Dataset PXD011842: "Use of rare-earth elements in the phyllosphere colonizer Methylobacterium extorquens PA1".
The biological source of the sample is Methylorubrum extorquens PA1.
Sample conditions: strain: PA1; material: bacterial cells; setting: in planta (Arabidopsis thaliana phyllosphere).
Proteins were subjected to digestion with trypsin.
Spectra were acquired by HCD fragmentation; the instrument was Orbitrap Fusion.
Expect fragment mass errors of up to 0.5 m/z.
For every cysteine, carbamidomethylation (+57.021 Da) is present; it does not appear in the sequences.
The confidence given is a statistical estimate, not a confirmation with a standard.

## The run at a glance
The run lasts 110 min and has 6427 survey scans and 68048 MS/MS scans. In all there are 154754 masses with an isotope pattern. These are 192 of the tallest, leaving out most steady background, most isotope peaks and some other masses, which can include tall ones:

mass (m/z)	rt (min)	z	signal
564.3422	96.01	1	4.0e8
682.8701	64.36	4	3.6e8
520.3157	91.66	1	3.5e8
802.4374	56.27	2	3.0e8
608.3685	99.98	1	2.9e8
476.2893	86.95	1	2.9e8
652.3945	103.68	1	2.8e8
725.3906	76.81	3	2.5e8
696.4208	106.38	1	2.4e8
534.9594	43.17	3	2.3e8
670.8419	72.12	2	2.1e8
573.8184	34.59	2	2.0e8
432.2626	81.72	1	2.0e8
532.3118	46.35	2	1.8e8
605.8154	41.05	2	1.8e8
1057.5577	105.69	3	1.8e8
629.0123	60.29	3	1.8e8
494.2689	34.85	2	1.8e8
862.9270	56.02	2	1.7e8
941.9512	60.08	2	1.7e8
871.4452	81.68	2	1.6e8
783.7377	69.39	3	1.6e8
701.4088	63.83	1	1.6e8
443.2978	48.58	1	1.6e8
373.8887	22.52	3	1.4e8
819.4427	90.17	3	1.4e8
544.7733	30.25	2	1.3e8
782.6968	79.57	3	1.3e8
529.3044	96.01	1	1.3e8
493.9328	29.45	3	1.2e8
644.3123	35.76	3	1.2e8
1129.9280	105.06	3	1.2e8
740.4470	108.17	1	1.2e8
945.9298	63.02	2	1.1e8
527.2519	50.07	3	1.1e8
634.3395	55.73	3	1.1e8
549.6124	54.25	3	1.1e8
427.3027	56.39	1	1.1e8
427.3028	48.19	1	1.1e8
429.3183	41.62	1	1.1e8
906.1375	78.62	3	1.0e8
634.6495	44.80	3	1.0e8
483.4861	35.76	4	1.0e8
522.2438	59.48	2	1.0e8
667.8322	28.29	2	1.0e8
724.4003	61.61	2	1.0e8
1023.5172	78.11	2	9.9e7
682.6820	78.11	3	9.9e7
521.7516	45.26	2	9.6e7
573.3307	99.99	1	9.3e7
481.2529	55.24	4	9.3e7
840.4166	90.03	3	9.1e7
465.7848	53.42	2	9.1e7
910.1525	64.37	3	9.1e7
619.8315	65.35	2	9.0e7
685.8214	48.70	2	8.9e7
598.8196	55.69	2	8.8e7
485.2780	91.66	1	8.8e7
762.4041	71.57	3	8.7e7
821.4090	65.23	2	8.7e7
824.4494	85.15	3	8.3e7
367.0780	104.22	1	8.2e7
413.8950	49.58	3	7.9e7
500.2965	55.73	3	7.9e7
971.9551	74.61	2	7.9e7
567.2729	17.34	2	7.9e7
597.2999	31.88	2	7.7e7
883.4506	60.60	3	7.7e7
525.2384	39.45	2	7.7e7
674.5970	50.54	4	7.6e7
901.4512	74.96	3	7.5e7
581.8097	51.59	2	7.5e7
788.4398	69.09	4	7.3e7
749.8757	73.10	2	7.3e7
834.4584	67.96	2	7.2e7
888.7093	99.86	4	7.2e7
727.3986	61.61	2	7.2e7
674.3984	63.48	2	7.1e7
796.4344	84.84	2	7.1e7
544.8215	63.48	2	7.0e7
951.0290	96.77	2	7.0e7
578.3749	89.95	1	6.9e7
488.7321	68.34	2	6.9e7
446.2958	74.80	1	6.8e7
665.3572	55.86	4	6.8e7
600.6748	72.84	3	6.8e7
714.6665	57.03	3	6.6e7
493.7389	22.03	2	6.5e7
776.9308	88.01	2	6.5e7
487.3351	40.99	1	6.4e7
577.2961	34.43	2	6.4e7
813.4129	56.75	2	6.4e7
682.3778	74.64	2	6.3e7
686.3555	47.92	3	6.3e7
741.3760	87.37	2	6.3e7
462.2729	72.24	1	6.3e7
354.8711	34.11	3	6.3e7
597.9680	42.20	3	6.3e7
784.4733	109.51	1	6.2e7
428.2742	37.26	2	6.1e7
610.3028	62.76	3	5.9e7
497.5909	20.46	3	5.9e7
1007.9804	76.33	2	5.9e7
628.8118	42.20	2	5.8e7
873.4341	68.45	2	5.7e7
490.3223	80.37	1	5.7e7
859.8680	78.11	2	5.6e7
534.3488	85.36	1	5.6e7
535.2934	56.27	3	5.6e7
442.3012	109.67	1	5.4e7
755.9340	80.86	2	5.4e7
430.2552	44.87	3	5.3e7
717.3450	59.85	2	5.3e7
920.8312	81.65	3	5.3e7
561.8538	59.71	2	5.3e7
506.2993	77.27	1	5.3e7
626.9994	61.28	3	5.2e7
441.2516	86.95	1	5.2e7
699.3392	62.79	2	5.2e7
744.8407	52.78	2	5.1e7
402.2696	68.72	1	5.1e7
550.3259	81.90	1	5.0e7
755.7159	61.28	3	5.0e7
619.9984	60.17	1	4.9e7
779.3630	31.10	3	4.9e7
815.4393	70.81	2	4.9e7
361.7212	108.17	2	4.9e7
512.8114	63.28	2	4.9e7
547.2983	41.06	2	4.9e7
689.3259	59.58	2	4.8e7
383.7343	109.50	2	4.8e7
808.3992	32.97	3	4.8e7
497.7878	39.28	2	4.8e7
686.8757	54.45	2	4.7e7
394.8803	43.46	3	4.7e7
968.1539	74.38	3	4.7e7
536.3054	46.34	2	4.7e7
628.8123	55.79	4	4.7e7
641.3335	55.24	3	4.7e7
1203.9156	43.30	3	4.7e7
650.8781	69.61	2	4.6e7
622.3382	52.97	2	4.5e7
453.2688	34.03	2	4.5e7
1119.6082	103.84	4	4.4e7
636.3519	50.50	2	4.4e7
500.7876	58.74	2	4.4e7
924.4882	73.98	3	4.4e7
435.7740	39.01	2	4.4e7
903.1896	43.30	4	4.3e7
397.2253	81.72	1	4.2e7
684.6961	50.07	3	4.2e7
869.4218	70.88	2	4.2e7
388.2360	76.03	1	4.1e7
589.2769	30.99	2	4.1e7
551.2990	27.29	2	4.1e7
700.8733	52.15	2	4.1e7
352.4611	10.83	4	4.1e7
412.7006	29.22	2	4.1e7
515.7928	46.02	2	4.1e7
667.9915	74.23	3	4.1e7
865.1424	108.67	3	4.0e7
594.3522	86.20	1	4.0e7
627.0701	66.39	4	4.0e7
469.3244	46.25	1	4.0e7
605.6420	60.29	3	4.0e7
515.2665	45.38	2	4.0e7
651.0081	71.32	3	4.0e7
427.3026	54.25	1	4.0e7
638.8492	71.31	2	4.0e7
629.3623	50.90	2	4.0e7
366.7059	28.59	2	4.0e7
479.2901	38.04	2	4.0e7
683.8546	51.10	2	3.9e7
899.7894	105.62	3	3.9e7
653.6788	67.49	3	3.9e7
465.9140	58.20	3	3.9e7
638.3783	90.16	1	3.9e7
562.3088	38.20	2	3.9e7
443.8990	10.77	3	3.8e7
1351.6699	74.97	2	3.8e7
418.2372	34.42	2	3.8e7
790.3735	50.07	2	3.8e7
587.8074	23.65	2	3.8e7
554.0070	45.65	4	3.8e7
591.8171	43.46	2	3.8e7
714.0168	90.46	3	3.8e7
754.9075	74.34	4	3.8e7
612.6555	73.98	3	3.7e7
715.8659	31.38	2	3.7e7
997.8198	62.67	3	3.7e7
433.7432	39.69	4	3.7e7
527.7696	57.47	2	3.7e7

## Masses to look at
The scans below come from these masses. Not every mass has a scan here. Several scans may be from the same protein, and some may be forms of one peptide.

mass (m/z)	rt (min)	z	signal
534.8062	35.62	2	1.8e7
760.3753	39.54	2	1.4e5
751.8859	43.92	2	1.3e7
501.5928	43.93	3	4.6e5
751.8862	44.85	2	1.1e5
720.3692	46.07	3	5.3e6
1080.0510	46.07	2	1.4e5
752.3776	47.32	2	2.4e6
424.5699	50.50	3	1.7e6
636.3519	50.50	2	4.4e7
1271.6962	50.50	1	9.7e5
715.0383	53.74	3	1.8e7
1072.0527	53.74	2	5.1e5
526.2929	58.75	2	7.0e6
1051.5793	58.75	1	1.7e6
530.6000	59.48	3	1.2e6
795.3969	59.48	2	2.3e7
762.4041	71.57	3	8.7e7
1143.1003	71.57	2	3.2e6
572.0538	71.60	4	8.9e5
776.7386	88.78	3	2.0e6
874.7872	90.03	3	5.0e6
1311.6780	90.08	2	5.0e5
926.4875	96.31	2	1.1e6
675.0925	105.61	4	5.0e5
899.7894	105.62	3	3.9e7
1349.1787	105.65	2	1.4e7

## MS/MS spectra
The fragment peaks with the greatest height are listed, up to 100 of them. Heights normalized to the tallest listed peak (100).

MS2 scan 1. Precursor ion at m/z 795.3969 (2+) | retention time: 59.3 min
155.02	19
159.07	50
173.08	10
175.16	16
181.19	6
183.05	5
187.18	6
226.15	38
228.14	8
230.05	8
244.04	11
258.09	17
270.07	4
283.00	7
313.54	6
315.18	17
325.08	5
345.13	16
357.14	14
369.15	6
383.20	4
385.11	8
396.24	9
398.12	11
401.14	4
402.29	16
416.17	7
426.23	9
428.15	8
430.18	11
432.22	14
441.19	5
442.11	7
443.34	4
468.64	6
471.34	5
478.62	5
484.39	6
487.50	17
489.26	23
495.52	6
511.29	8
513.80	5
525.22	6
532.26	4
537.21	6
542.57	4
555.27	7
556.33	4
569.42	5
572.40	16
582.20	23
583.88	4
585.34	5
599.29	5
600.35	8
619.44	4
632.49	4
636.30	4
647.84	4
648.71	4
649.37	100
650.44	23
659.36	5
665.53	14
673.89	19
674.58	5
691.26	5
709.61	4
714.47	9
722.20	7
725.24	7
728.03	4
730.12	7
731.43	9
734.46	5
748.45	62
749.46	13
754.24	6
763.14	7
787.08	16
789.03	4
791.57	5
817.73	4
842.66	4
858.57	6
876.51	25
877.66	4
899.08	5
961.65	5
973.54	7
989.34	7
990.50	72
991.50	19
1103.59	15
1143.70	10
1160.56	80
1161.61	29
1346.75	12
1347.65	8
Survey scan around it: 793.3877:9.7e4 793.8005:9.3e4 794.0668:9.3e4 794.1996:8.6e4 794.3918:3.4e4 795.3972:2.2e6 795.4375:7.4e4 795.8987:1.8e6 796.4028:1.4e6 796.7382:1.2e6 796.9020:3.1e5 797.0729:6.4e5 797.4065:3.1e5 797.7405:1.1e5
Proposed peptide: ATAWGLNQVCGSGLR
Assignment confidence: very high
Not ruled out: none close
Interpreted peaks:
y6 649.37
y11 1160.56
y9 990.50
y7 748.45
imm. W 159.07
b3-H2O 226.15
y11+i 1161.61
y8 876.51
y5 489.26
b6-H2O 582.20
y6+i 650.44
y9+i 991.50
y12²⁺ 673.89
b2-H2O 155.02
a4 402.29
y3 345.13
y1 175.16
y10 1103.59
y4 432.22
y7+i 749.46
y12 1346.75
b4 430.18
b3 244.04
b2 173.08
b7 714.47
y7-NH3 731.43
b6 600.35
y12+i 1347.65
y9-NH3 973.54
y5-H2O 471.34
y8+i 877.66

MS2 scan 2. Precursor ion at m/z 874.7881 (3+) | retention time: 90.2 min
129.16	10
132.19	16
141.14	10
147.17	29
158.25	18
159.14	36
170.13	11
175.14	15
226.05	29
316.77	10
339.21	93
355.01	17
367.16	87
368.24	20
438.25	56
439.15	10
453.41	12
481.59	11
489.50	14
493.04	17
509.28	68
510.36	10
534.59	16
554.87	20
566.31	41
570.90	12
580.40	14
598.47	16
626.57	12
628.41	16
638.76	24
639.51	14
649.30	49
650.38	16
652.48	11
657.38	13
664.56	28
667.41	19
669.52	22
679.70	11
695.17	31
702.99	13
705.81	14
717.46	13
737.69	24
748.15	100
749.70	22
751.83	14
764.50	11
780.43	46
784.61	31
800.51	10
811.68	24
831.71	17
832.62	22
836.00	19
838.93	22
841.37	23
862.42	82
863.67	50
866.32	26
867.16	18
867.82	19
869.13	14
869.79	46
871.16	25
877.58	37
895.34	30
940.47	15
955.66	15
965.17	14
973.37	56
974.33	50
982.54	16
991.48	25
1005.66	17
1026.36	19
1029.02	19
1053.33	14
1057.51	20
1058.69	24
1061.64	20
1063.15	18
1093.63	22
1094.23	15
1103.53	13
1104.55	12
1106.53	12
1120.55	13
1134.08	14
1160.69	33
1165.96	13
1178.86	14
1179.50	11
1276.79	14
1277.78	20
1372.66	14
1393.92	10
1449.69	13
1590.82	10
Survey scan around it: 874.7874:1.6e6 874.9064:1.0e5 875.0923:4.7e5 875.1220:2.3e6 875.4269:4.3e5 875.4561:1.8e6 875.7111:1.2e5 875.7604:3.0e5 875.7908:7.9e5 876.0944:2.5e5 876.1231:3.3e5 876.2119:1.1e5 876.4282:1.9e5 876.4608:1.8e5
Against scan 1, this peptide measures about 1032.56 Da heavier. The peaks in common include scan 1's y1, y6, y10 and y11. Shifted by that mass: that scan's b3 to 1276.79 (b14 here).
Proposed peptide: [Gln->pyro-Glu]-QAAIAAGIPEKATAWGLNQVCGSGLR
Assignment confidence: very high
Not ruled out: none close
Interpreted peaks:
a4 339.21
b4 367.16
b6 509.28
b5 438.25
y6 649.30
b7 566.31
imm. W 159.14
y11 1160.69
a3 226.05
b21-H2O²⁺ 1058.69
b14²⁺ 638.76
y20²⁺ 1057.51
b4+i 368.24
y19²⁺ 1029.02
y6+i 650.38
y1 175.14
b14 1276.79
precursor-H2O³⁺ 869.13
y10 1103.53
b6+i 510.36
b5+i 439.15

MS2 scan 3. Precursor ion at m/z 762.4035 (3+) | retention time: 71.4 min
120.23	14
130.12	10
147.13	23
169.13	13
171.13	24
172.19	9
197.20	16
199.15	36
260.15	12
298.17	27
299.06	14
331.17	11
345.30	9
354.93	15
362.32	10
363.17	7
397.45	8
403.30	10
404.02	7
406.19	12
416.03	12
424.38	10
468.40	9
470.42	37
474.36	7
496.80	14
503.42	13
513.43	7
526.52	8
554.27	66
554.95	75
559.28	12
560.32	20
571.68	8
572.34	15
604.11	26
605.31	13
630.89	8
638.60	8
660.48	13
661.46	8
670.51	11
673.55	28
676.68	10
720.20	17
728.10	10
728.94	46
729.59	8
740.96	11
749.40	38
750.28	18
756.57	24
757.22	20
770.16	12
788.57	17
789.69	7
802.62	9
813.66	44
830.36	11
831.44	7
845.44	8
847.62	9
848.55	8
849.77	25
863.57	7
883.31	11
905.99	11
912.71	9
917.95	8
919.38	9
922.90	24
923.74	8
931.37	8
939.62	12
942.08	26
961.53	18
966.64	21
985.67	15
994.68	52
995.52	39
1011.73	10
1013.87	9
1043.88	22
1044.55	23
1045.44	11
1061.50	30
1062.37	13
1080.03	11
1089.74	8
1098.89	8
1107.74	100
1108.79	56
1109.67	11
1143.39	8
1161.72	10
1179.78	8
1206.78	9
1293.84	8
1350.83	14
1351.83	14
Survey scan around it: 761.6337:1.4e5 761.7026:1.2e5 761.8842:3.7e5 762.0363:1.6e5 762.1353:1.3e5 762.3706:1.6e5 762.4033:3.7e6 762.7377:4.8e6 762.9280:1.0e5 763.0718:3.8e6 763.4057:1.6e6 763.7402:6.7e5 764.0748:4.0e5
Proposed peptide: TPVGSFAGAFGSVPAHELGATAIK
Assignment confidence: very high
Not ruled out: none close
Interpreted peaks:
y11 1107.74
y11²⁺ 554.27
y11+i 1108.79
y21²⁺ 994.68
y23³⁺ 728.94
y17²⁺ 813.66
y15²⁺ 749.40
y9²⁺ 470.42
b2 199.15
b12-H2O or b23-H2O²⁺ 1061.50
y7 673.55
b3 298.17
y12²⁺ 604.11
a2 171.13
precursor-H2O³⁺ 756.57
y22²⁺ 1044.55
y1 147.13
y6 560.32
y14+i 1351.83
imm. F 120.23
y14 1350.83
b7 660.48
y5 503.42
y9 939.62
y2 260.15
y3 331.17
y1-NH3 130.12
y12 1206.78
y8 802.62
b22²⁺ 1013.87
y13 1293.84
b18²⁺ 863.57

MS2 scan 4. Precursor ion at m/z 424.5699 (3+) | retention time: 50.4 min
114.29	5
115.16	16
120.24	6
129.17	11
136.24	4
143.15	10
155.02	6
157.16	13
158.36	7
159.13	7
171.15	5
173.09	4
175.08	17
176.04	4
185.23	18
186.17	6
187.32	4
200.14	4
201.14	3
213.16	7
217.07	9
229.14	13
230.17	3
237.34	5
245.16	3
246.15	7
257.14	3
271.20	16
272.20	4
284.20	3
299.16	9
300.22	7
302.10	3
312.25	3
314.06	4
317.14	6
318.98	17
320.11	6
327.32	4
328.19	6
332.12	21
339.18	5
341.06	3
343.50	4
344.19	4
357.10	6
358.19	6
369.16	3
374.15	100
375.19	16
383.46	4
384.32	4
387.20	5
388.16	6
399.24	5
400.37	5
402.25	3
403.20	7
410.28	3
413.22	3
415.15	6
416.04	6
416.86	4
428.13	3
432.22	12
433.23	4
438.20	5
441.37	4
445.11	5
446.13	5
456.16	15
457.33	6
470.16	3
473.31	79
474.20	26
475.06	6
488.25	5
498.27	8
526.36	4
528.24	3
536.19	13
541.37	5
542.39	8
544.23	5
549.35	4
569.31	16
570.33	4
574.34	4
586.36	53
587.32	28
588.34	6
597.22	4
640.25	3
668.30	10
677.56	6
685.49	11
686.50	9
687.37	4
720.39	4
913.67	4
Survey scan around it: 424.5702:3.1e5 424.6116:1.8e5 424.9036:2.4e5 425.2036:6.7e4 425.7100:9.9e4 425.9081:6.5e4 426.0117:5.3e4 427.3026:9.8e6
Proposed peptide: AASEDIVIVGAAR
Assignment confidence: very high
Not ruled out: none close
Interpreted peaks:
y4 374.15
y5 473.31
y6 586.36
y1 175.08
y4+i 375.19
a2 115.16
b5-H2O 456.16
y1-H2O 157.16
y2-NH3 229.14
y7 685.49
b2 143.15
b7-H2O 668.30
y3-H2O 299.16
y2 246.15
y3 317.14

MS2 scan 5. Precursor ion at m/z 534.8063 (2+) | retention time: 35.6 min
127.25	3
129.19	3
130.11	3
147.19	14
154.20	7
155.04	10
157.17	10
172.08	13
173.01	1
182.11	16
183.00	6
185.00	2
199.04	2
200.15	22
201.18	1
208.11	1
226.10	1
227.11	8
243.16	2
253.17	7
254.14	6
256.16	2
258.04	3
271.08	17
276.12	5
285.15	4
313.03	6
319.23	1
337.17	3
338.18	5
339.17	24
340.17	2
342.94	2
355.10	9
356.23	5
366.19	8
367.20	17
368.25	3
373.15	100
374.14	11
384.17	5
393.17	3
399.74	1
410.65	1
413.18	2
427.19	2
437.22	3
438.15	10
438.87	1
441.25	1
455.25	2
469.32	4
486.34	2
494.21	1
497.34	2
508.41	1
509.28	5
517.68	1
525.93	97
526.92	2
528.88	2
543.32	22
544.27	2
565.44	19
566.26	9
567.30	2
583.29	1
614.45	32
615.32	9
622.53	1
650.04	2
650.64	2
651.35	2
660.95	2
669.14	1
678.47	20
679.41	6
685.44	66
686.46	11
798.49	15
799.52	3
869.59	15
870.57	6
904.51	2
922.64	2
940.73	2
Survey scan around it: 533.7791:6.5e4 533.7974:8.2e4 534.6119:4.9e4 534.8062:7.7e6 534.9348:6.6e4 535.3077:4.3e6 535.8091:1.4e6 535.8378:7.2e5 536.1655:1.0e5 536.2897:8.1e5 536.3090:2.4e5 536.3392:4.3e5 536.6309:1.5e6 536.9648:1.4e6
Proposed peptide: QAAIAAGIPEK
Assignment confidence: very high
Not ruled out: none close
Interpreted peaks:
y3 373.15
precursor-H2O²⁺ 525.93
y7 685.44
y6 614.45
b2 200.15
y5 543.32
b8-H2O 678.47
b4-NH3 367.20
b3 271.08
b2-H2O 182.11
y9 869.59
y8 798.49
y1 147.19
a2 172.08
y7+i 686.46
y3+i 374.14
y6+i 615.32
b4-H2O 366.19
b3-H2O 253.17
y9+i 870.57
y2 276.12
b6-NH3 509.28
b4 384.17
y4-NH3 469.32
y8+i 799.52
y1-NH3 130.11
b5-H2O 437.22
b4-NH3+i 368.25
y1-H2O 129.19
y4 486.34
y5+i 544.27

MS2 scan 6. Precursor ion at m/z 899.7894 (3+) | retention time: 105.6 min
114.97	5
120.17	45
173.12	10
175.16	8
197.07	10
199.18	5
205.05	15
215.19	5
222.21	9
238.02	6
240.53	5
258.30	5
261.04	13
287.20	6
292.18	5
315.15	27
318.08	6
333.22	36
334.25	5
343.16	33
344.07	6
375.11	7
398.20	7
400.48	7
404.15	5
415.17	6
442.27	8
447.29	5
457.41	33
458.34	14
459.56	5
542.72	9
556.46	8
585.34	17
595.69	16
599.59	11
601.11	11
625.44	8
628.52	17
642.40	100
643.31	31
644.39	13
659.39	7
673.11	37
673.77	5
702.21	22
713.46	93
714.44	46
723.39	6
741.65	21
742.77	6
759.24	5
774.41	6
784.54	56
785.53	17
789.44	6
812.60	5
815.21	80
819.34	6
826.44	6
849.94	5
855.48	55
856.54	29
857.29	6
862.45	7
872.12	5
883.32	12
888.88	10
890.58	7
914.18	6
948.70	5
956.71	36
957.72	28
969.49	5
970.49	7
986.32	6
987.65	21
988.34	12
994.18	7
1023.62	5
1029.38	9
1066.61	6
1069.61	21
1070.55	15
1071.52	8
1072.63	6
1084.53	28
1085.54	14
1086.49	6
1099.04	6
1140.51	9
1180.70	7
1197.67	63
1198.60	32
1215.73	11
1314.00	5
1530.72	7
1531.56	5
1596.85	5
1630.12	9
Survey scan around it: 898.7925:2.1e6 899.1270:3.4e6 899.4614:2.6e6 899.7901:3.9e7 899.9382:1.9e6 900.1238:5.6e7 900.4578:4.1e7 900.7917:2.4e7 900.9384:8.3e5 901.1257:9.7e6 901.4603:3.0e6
Proposed peptide: AGVSPDDVDEVIFGQVLTAAAGQNPAR
Assignment confidence: very high
Not ruled out: none close
Interpreted peaks:
y6 or b7 642.40
y7 713.46
b16²⁺ 815.21
b12 1197.67
y8 784.54
y9 855.48
y7+i 714.44
imm. F 120.17
b13²⁺ 673.11
y10 956.71
y4 457.41
y3 343.16
b12+i 1198.60
b11 1084.53
b4 315.15
y11 1069.61
y8+i 785.53
y5 585.34
y11+i 1070.55
y4+i 458.34
b11+i 1085.54
b12²⁺ 599.59
y1 175.16
b8-H2O 723.39
b11-H2O 1066.61
y17²⁺ 857.29
b19-H2O²⁺ 948.70
y26²⁺ 1314.00

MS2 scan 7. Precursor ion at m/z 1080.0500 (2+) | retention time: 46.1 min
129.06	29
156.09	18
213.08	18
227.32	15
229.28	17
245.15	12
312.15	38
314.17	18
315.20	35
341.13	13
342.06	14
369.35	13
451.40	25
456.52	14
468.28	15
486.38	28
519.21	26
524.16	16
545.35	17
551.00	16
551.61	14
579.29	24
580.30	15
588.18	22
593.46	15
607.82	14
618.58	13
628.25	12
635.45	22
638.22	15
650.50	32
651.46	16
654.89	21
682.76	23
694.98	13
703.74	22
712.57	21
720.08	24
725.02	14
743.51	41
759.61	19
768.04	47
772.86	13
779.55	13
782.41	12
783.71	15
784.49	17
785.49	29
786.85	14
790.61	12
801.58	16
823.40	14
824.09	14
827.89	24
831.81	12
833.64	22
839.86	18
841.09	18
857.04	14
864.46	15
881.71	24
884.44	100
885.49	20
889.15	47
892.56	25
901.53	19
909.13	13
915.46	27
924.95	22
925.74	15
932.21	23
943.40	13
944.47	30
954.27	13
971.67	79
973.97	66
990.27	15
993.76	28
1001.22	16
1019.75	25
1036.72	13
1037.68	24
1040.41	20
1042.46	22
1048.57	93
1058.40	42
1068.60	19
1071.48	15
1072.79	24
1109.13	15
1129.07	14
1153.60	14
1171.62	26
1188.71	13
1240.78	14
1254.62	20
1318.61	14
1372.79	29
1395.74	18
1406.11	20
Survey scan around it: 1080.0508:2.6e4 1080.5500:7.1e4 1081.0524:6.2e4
Proposed peptide: VIVAGGQESM[Oxidation]SLSPHAQYLR
Assignment confidence: very high
Not ruled out: none close
Interpreted peaks:
y7 884.44
y8 971.67
y18²⁺ 973.97
y13²⁺ 768.04
y16²⁺ 889.15
b3 312.15
y5 650.50
b14 1372.79
y10 or b12-NH3 1171.62
y3 451.40
y4 579.29
y12²⁺ 703.74
y7+i 885.49
b2 213.08
y5+i 651.46
precursor-H2O²⁺ 1071.48
y11 1318.61
b12 1188.71

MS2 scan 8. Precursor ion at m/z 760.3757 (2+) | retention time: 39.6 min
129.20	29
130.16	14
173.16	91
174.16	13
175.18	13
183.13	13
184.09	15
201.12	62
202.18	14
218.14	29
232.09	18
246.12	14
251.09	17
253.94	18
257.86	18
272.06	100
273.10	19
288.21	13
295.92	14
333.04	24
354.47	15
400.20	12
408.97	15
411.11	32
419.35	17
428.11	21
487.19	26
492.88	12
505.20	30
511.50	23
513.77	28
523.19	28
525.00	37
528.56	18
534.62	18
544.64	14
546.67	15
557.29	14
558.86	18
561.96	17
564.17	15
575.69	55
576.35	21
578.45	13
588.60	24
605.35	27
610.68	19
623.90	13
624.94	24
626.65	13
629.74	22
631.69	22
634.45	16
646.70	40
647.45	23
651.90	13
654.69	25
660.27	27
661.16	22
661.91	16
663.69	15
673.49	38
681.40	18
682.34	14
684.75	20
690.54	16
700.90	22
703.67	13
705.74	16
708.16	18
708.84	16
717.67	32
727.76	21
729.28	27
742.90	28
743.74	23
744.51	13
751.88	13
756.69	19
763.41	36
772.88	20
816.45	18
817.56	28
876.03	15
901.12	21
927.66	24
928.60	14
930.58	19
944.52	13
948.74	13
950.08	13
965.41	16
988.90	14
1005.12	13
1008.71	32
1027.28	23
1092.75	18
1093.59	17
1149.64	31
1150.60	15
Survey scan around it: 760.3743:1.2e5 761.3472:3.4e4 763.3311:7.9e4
Proposed peptide: TVAVGM[Oxidation]QQIAN[Deamidated]GDAK
Assignment confidence: high
Not ruled out: none close
Interpreted peaks:
b3 272.06
a2 173.16
b2 201.12
y11²⁺ 575.69
y11 1149.64
y5 505.20
y2 218.14
y8 817.56
y3 333.04
y12²⁺ 624.94
y6 576.35
b5 428.11
y11+i 1150.60
b6-H2O 557.29
b2-H2O 183.13
b9 944.52
a5 or y8-H2O²⁺ 400.20

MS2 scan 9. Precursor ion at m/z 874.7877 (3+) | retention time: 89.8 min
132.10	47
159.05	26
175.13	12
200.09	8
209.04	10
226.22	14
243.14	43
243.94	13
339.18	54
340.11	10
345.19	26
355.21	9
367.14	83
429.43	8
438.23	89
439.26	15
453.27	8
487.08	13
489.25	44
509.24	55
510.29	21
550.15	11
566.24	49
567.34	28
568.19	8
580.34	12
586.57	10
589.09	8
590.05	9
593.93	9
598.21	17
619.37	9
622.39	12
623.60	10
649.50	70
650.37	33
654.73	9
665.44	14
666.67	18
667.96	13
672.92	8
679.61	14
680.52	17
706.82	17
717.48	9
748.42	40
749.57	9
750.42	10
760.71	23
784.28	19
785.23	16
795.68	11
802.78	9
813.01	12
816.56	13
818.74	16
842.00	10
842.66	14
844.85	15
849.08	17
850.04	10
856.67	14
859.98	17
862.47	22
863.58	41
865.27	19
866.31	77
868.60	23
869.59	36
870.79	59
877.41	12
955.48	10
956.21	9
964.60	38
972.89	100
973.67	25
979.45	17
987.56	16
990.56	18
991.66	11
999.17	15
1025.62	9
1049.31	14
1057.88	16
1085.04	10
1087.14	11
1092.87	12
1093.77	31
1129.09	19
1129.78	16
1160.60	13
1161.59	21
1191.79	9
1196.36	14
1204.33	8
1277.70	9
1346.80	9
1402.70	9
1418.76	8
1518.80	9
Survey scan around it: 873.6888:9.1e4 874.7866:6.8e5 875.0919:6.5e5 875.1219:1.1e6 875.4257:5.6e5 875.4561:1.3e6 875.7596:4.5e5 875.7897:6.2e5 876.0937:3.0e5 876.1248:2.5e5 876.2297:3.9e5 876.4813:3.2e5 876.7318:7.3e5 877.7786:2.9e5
The same precursor as scan 2 and at about the same time. Shared peaks include scan 2's b4, b5, b6, b7, y1 and y11.
Proposed peptide: [Gln->pyro-Glu]-QAAIAAGIPEKATAWGLNQVCGSGLR
Assignment confidence: very high
Not ruled out: none close
Interpreted peaks:
y18²⁺ 972.89
b5 438.23
b4 367.14
b6 509.24
a4 339.18
b7 566.24
y5 489.25
y7 748.42
y3 345.19
imm. W 159.05
b16²⁺ 760.71
b6+i 510.29
y9 990.56
b20²⁺ 987.56
b5+i 439.26
y11 1160.60
a10 877.41
y1 175.13
b22-H2O²⁺ 1087.14
y9+i 991.66
y15²⁺ 795.68
y14 1518.80
y7+i 749.57

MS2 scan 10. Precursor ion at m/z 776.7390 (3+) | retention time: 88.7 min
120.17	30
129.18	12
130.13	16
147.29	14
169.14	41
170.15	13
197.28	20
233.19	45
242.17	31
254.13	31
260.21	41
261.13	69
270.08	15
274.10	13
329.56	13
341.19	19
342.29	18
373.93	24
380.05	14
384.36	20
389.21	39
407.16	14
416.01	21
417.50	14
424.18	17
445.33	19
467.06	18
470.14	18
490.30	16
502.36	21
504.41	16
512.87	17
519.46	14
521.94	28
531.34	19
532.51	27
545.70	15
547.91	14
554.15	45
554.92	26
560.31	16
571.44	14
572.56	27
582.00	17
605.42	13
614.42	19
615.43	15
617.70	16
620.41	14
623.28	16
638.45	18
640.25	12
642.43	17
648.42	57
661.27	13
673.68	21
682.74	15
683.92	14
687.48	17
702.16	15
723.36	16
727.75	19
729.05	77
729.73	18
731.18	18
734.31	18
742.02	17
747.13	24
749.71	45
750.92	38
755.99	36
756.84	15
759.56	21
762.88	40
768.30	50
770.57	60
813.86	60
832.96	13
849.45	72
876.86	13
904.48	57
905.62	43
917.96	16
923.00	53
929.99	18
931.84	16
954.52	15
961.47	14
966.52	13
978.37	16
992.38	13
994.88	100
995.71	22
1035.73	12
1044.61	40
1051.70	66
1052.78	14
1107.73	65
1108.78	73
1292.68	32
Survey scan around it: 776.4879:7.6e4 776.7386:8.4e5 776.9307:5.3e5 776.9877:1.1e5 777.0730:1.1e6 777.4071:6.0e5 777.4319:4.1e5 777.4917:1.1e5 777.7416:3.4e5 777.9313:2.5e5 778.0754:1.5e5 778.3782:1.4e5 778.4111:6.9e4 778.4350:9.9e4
Relative to scan 3, the neutral mass is about 43.01 Da heavier. The peaks in common include scan 3's y1, y2, y6, y11, y15²⁺, y17²⁺, y21²⁺ and y23³⁺. Shifted by that mass: that scan's b3 to 341.19.
Proposed peptide: [Carbamyl]-TPVGSFAGAFGSVPAHELGATAIK
Assignment confidence: moderate
Not ruled out: none close
Interpreted peaks:
y21²⁺ 994.88
y23³⁺ 729.05
y18²⁺ 849.45
y11 1107.73
y17²⁺ 813.86
b19-H2O²⁺ 904.48
y15²⁺ 749.71
y2 260.21
b2 or y2-H2O 242.17
imm. F 120.17
b3 341.19
b10 978.37
y1-NH3 130.13
y6 560.31
y1 147.29
y1-H2O 129.18

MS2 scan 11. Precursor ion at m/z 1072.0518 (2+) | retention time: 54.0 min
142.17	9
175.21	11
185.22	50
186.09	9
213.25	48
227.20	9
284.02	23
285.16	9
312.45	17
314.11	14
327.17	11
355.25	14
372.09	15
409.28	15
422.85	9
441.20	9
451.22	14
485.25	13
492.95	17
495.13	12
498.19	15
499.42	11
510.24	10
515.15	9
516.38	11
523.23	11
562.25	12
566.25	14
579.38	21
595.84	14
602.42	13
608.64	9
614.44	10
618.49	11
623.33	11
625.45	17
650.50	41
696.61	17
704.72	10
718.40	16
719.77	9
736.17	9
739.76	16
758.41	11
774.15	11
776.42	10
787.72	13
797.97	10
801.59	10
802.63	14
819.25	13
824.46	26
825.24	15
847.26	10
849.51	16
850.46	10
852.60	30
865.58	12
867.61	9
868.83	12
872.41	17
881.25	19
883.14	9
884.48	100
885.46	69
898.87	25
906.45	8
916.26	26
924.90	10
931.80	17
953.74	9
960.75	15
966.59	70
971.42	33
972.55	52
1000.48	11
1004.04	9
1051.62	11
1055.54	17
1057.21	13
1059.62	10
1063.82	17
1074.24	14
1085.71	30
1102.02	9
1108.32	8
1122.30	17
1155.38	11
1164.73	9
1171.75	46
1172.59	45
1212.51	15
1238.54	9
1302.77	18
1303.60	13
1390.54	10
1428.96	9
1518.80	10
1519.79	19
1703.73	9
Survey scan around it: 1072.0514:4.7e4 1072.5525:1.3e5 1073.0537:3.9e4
Relative to scan 7, the neutral mass is about 16.00 Da lighter. Recurring here: scan 7's b2, b3, y3, y4, y5, y7 and y8. Moved by the same mass, divided by the ion's charge: that scan's y11 to 1302.77, y16²⁺ to 881.25.
Proposed peptide: VIVAGGQESMSLSPHAQYLR
Assignment confidence: very high
Not ruled out: none close
Interpreted peaks:
y7 884.48
y7+i 885.46
b10 972.55
a2 185.22
b2 213.25
y10 1171.75
y5 650.50
y8 971.42
y15²⁺ 852.60
b9-NH3 824.46
y4 579.38
y16²⁺ 881.25
y11 1302.77
b3 312.45
b7 625.45
a4 355.25
y3 451.22
y11+i 1303.60
y6 787.72
y1 175.21
y13 1518.80
b11 1059.62
y7-NH3 867.61
y15 1703.73

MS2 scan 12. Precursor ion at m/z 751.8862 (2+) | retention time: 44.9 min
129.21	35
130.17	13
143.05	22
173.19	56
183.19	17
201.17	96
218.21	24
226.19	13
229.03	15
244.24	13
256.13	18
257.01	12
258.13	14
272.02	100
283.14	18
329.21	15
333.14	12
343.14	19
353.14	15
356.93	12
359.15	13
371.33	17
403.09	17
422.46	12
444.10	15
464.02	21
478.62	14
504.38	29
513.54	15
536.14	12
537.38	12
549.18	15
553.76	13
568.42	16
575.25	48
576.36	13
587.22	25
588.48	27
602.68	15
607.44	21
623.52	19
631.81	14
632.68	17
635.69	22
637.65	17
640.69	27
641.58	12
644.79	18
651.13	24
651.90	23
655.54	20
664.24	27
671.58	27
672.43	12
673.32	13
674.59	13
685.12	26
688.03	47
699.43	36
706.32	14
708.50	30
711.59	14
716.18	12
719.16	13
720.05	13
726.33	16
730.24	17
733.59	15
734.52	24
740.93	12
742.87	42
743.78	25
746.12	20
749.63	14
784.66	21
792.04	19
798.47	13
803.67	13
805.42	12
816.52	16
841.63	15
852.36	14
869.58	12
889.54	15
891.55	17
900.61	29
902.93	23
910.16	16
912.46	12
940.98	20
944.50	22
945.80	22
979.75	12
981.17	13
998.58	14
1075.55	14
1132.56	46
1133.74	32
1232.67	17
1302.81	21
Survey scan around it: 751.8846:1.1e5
Relative to scan 8, the neutral mass is about 16.98 Da lighter. The peaks in common include scan 8's b2, b3, y2 and y3. Shifted by that mass: that scan's y11 to 1132.56.
Proposed peptide: TVAVGMQQIANGDAK
Assignment confidence: very high
Not ruled out: none close
Interpreted peaks:
b3 272.02
b2 201.17
a2 173.19
y6 575.25
y11 1132.56
precursor-H2O²⁺ 742.87
y1-H2O 129.21
y11+i 1133.74
y5 504.38
y2 218.21
y9 944.50
y13 1302.81
b4 371.33
b2-H2O 183.19
y8 816.52
b4-H2O 353.14
y10 1075.55
y6+i 576.36
a3 244.24
y8-H2O or b8-NH3 798.47
y3 333.14

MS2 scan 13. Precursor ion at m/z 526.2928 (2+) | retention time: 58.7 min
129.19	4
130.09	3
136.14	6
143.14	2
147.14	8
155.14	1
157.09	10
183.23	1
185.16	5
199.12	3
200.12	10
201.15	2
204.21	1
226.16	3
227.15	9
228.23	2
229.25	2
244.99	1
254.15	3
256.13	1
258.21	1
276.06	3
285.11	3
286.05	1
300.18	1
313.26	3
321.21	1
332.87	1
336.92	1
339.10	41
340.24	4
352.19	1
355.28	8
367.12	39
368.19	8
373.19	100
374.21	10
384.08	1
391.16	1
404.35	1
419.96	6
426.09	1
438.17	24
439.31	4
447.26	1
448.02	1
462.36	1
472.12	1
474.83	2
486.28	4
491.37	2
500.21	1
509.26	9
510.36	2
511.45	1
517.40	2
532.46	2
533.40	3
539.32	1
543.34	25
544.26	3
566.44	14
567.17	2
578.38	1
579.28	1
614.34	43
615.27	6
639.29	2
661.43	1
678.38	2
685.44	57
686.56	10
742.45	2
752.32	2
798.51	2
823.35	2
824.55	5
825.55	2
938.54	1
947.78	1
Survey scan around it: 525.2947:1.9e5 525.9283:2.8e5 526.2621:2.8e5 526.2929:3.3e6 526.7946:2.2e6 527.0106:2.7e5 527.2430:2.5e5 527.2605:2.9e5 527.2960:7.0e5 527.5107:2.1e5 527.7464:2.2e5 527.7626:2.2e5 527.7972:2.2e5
Relative to scan 5, this peptide measures about 17.03 Da lighter. Shared peaks include scan 5's y1, y2, y3, y4, y5, y6 and y7. Moved by the same mass: scan 5's b3 to 254.15, b4 to 367.12.
Proposed peptide: [Gln->pyro-Glu]-QAAIAAGIPEK
Assignment confidence: very high
Not ruled out: none close
Interpreted peaks:
y3 373.19
y7 685.44
y6 614.34
a4 339.10
b4 367.12
y5 543.34
b5 438.17
b7 566.44
y7+i 686.56
y3+i 374.21
b6 509.26
y1 147.14
b4+i 368.19
y3-H2O 355.28
y6+i 615.27
y1-H2O 129.19
b5+i 439.31
y4 486.28
y2 276.06
y5+i 544.26
a3 226.16
b3 254.15
b6-H2O 491.37
b6+i 510.36

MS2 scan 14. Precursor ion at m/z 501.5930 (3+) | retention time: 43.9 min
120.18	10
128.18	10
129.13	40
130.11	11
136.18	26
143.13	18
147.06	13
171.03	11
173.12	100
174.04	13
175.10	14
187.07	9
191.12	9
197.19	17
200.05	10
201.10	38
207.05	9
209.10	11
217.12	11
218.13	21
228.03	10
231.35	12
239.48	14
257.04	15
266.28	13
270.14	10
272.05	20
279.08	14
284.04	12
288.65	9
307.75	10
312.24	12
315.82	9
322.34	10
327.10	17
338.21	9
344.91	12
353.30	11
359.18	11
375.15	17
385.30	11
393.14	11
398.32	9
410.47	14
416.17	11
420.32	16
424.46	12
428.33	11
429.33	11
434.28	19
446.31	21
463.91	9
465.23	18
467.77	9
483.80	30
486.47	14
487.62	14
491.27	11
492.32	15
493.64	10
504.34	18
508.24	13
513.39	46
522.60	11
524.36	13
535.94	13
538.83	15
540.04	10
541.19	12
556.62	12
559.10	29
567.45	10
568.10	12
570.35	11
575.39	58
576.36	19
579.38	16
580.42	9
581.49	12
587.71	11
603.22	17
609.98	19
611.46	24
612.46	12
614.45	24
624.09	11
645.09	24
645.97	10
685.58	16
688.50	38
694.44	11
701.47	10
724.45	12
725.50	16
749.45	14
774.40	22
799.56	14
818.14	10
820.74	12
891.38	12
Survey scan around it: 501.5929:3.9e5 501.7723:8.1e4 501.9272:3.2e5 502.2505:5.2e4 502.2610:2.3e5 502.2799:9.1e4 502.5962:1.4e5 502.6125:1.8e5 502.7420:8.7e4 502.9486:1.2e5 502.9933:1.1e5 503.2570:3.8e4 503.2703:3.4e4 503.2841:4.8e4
Same neutral mass as scan 12, in a different charge state. The peaks in common include scan 12's b2, b3, y2, y5 and y6.
Proposed peptide: TVAVGMQQIANGDAK
Assignment confidence: very high
Not ruled out: none close
Interpreted peaks:
a2 173.12
y6 575.39
y1-H2O 129.13
b2 201.10
y7 688.50
y2 218.13
b3 272.05
y6+i 576.36
y5 504.34
y1 147.06
b5 428.33
y14²⁺ 701.47

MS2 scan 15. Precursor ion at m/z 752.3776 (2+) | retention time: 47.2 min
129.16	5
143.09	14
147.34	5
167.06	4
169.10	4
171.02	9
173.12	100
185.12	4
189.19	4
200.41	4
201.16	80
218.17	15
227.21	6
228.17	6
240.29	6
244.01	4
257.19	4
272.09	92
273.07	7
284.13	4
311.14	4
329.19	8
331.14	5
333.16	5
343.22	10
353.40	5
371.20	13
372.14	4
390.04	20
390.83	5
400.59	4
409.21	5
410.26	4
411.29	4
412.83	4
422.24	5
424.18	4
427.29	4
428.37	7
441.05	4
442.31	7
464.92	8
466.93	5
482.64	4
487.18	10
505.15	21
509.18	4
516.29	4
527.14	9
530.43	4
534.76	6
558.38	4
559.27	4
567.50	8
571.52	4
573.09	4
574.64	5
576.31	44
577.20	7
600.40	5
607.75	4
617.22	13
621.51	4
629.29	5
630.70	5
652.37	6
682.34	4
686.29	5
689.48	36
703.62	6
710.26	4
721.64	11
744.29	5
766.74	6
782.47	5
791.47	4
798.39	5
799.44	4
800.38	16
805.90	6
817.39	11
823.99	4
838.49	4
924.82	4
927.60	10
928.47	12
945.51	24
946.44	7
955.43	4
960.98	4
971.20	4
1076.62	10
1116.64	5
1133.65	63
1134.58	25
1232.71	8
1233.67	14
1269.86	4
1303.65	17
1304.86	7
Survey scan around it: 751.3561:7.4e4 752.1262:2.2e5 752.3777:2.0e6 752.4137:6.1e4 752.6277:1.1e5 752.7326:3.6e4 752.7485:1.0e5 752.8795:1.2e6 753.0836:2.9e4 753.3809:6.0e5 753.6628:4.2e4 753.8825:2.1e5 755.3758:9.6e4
Relative to scan 12, the neutral mass is about 0.98 Da heavier. The peaks in common include that scan's b2, b3, b4, y2 and y3.
Proposed peptide: TVAVGMQQIAN[Deamidated]GDAK
Assignment confidence: very high
Not ruled out: none close
Interpreted peaks:
a2 173.12
b3 272.09
b2 201.16
y11 1133.65
y6 576.31
y7 689.48
y11+i 1134.58
y9 945.51
y5 505.15
y4 390.04
y13 1303.65
y8-NH3 800.38
y2 218.17
b4 371.20
y12²⁺ 617.22
b9 928.47
y8 817.39
a4 343.22
y5-H2O 487.18
y10 1076.62
y9+i 946.44
y6+i 577.20
b5 428.37
y13²⁺ 652.37
y3 333.16
b8-NH3 798.39
y1-H2O 129.16

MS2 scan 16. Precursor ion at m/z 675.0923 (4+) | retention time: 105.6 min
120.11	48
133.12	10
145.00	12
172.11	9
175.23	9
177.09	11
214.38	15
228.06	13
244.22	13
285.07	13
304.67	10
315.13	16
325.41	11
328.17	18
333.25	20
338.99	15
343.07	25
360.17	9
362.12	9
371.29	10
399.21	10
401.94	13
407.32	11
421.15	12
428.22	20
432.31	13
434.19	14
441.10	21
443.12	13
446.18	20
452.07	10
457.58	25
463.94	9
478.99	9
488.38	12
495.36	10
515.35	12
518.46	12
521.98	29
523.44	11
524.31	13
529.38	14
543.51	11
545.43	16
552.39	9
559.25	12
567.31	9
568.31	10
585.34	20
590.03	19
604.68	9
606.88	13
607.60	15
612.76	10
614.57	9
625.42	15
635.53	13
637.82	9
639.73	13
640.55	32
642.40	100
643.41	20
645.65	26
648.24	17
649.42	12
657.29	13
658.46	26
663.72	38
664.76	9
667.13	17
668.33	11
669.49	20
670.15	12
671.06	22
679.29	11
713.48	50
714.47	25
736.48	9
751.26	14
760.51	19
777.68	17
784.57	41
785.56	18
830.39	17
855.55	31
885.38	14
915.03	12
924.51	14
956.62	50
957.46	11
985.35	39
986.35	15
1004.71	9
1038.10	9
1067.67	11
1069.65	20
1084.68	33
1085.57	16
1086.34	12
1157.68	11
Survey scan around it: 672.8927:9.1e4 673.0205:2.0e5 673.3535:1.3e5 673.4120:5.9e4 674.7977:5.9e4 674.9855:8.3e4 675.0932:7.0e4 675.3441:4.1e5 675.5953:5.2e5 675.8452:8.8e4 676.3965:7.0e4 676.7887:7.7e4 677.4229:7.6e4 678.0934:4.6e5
Same neutral mass as scan 6, at another charge and at about the same time. The peaks in common include that scan's b11, y1, y5, y7, y8, y9, y10 and y11.
Proposed peptide: AGVSPDDVDEVIFGQVLTAAAGQNPAR
Assignment confidence: very high
Not ruled out: none close
Interpreted peaks:
y6 or b7 642.40
y7 713.48
y10 956.62
imm. F 120.11
y8 784.57
b11 1084.68
y9 855.55
y7+i 714.47
y11 1069.65
y5 585.34
y8+i 785.56
b11+i 1085.57
y6-NH3 625.42
y15²⁺ 751.26
y10+i 957.46
y1 175.23

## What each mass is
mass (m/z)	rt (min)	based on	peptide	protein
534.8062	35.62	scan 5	QAAIAAGIPEK	Beta-ketothiolase (A0AAX3WAP5)
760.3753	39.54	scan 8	TVAVGM[Oxidation]QQIAN[Deamidated]GDAK	Beta-ketothiolase (A0AAX3WAP5)
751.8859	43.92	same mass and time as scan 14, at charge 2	TVAVGMQQIANGDAK	Beta-ketothiolase (A0AAX3WAP5)
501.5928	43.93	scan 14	TVAVGMQQIANGDAK	Beta-ketothiolase (A0AAX3WAP5)
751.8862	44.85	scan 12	TVAVGMQQIANGDAK	Beta-ketothiolase (A0AAX3WAP5)
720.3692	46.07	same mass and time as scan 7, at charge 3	VIVAGGQESM[Oxidation]SLSPHAQYLR	Beta-ketothiolase (A0AAX3WAP5)
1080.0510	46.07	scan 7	VIVAGGQESM[Oxidation]SLSPHAQYLR	Beta-ketothiolase (A0AAX3WAP5)
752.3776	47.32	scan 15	TVAVGMQQIAN[Deamidated]GDAK	Beta-ketothiolase (A0AAX3WAP5)
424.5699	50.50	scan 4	AASEDIVIVGAAR	Beta-ketothiolase (A0AAX3WAP5)
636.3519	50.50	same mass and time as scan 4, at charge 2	AASEDIVIVGAAR	Beta-ketothiolase (A0AAX3WAP5)
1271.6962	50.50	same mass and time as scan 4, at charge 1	AASEDIVIVGAAR	Beta-ketothiolase (A0AAX3WAP5)
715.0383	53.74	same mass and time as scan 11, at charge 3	VIVAGGQESMSLSPHAQYLR	Beta-ketothiolase (A0AAX3WAP5)
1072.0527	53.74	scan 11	VIVAGGQESMSLSPHAQYLR	Beta-ketothiolase (A0AAX3WAP5)
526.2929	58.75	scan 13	[Gln->pyro-Glu]-QAAIAAGIPEK	Beta-ketothiolase (A0AAX3WAP5)
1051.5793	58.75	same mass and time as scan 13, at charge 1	[Gln->pyro-Glu]-QAAIAAGIPEK	Beta-ketothiolase (A0AAX3WAP5)
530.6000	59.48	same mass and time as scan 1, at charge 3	ATAWGLNQVCGSGLR	Beta-ketothiolase (A0AAX3WAP5)
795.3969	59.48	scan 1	ATAWGLNQVCGSGLR	Beta-ketothiolase (A0AAX3WAP5)
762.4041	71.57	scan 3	TPVGSFAGAFGSVPAHELGATAIK	Beta-ketothiolase (A0AAX3WAP5)
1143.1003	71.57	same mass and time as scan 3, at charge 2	TPVGSFAGAFGSVPAHELGATAIK	Beta-ketothiolase (A0AAX3WAP5)
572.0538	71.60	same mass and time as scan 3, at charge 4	TPVGSFAGAFGSVPAHELGATAIK	Beta-ketothiolase (A0AAX3WAP5)
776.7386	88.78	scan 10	[Carbamyl]-TPVGSFAGAFGSVPAHELGATAIK (uncertain)	Beta-ketothiolase (A0AAX3WAP5), if the peptide is right
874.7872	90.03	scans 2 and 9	[Gln->pyro-Glu]-QAAIAAGIPEKATAWGLNQVCGSGLR	Beta-ketothiolase (A0AAX3WAP5)
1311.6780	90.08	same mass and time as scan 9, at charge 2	[Gln->pyro-Glu]-QAAIAAGIPEKATAWGLNQVCGSGLR	Beta-ketothiolase (A0AAX3WAP5)
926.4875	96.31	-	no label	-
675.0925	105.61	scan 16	AGVSPDDVDEVIFGQVLTAAAGQNPAR	Beta-ketothiolase (A0AAX3WAP5)
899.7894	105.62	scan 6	AGVSPDDVDEVIFGQVLTAAAGQNPAR	Beta-ketothiolase (A0AAX3WAP5)
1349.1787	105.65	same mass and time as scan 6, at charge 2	AGVSPDDVDEVIFGQVLTAAAGQNPAR	Beta-ketothiolase (A0AAX3WAP5)

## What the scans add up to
- Scans 1, 2, 3, 4, 5, 6, 7, 8, 9, 11, 12, 13, 14, 15 and 16: 8 peptides of Beta-ketothiolase (KEC54_19050, A0AAX3WAP5, Methylorubrum extorquens). These scans cover residues 2-38 and 44-131 of its 394 residues. Scan 10 may belong here too.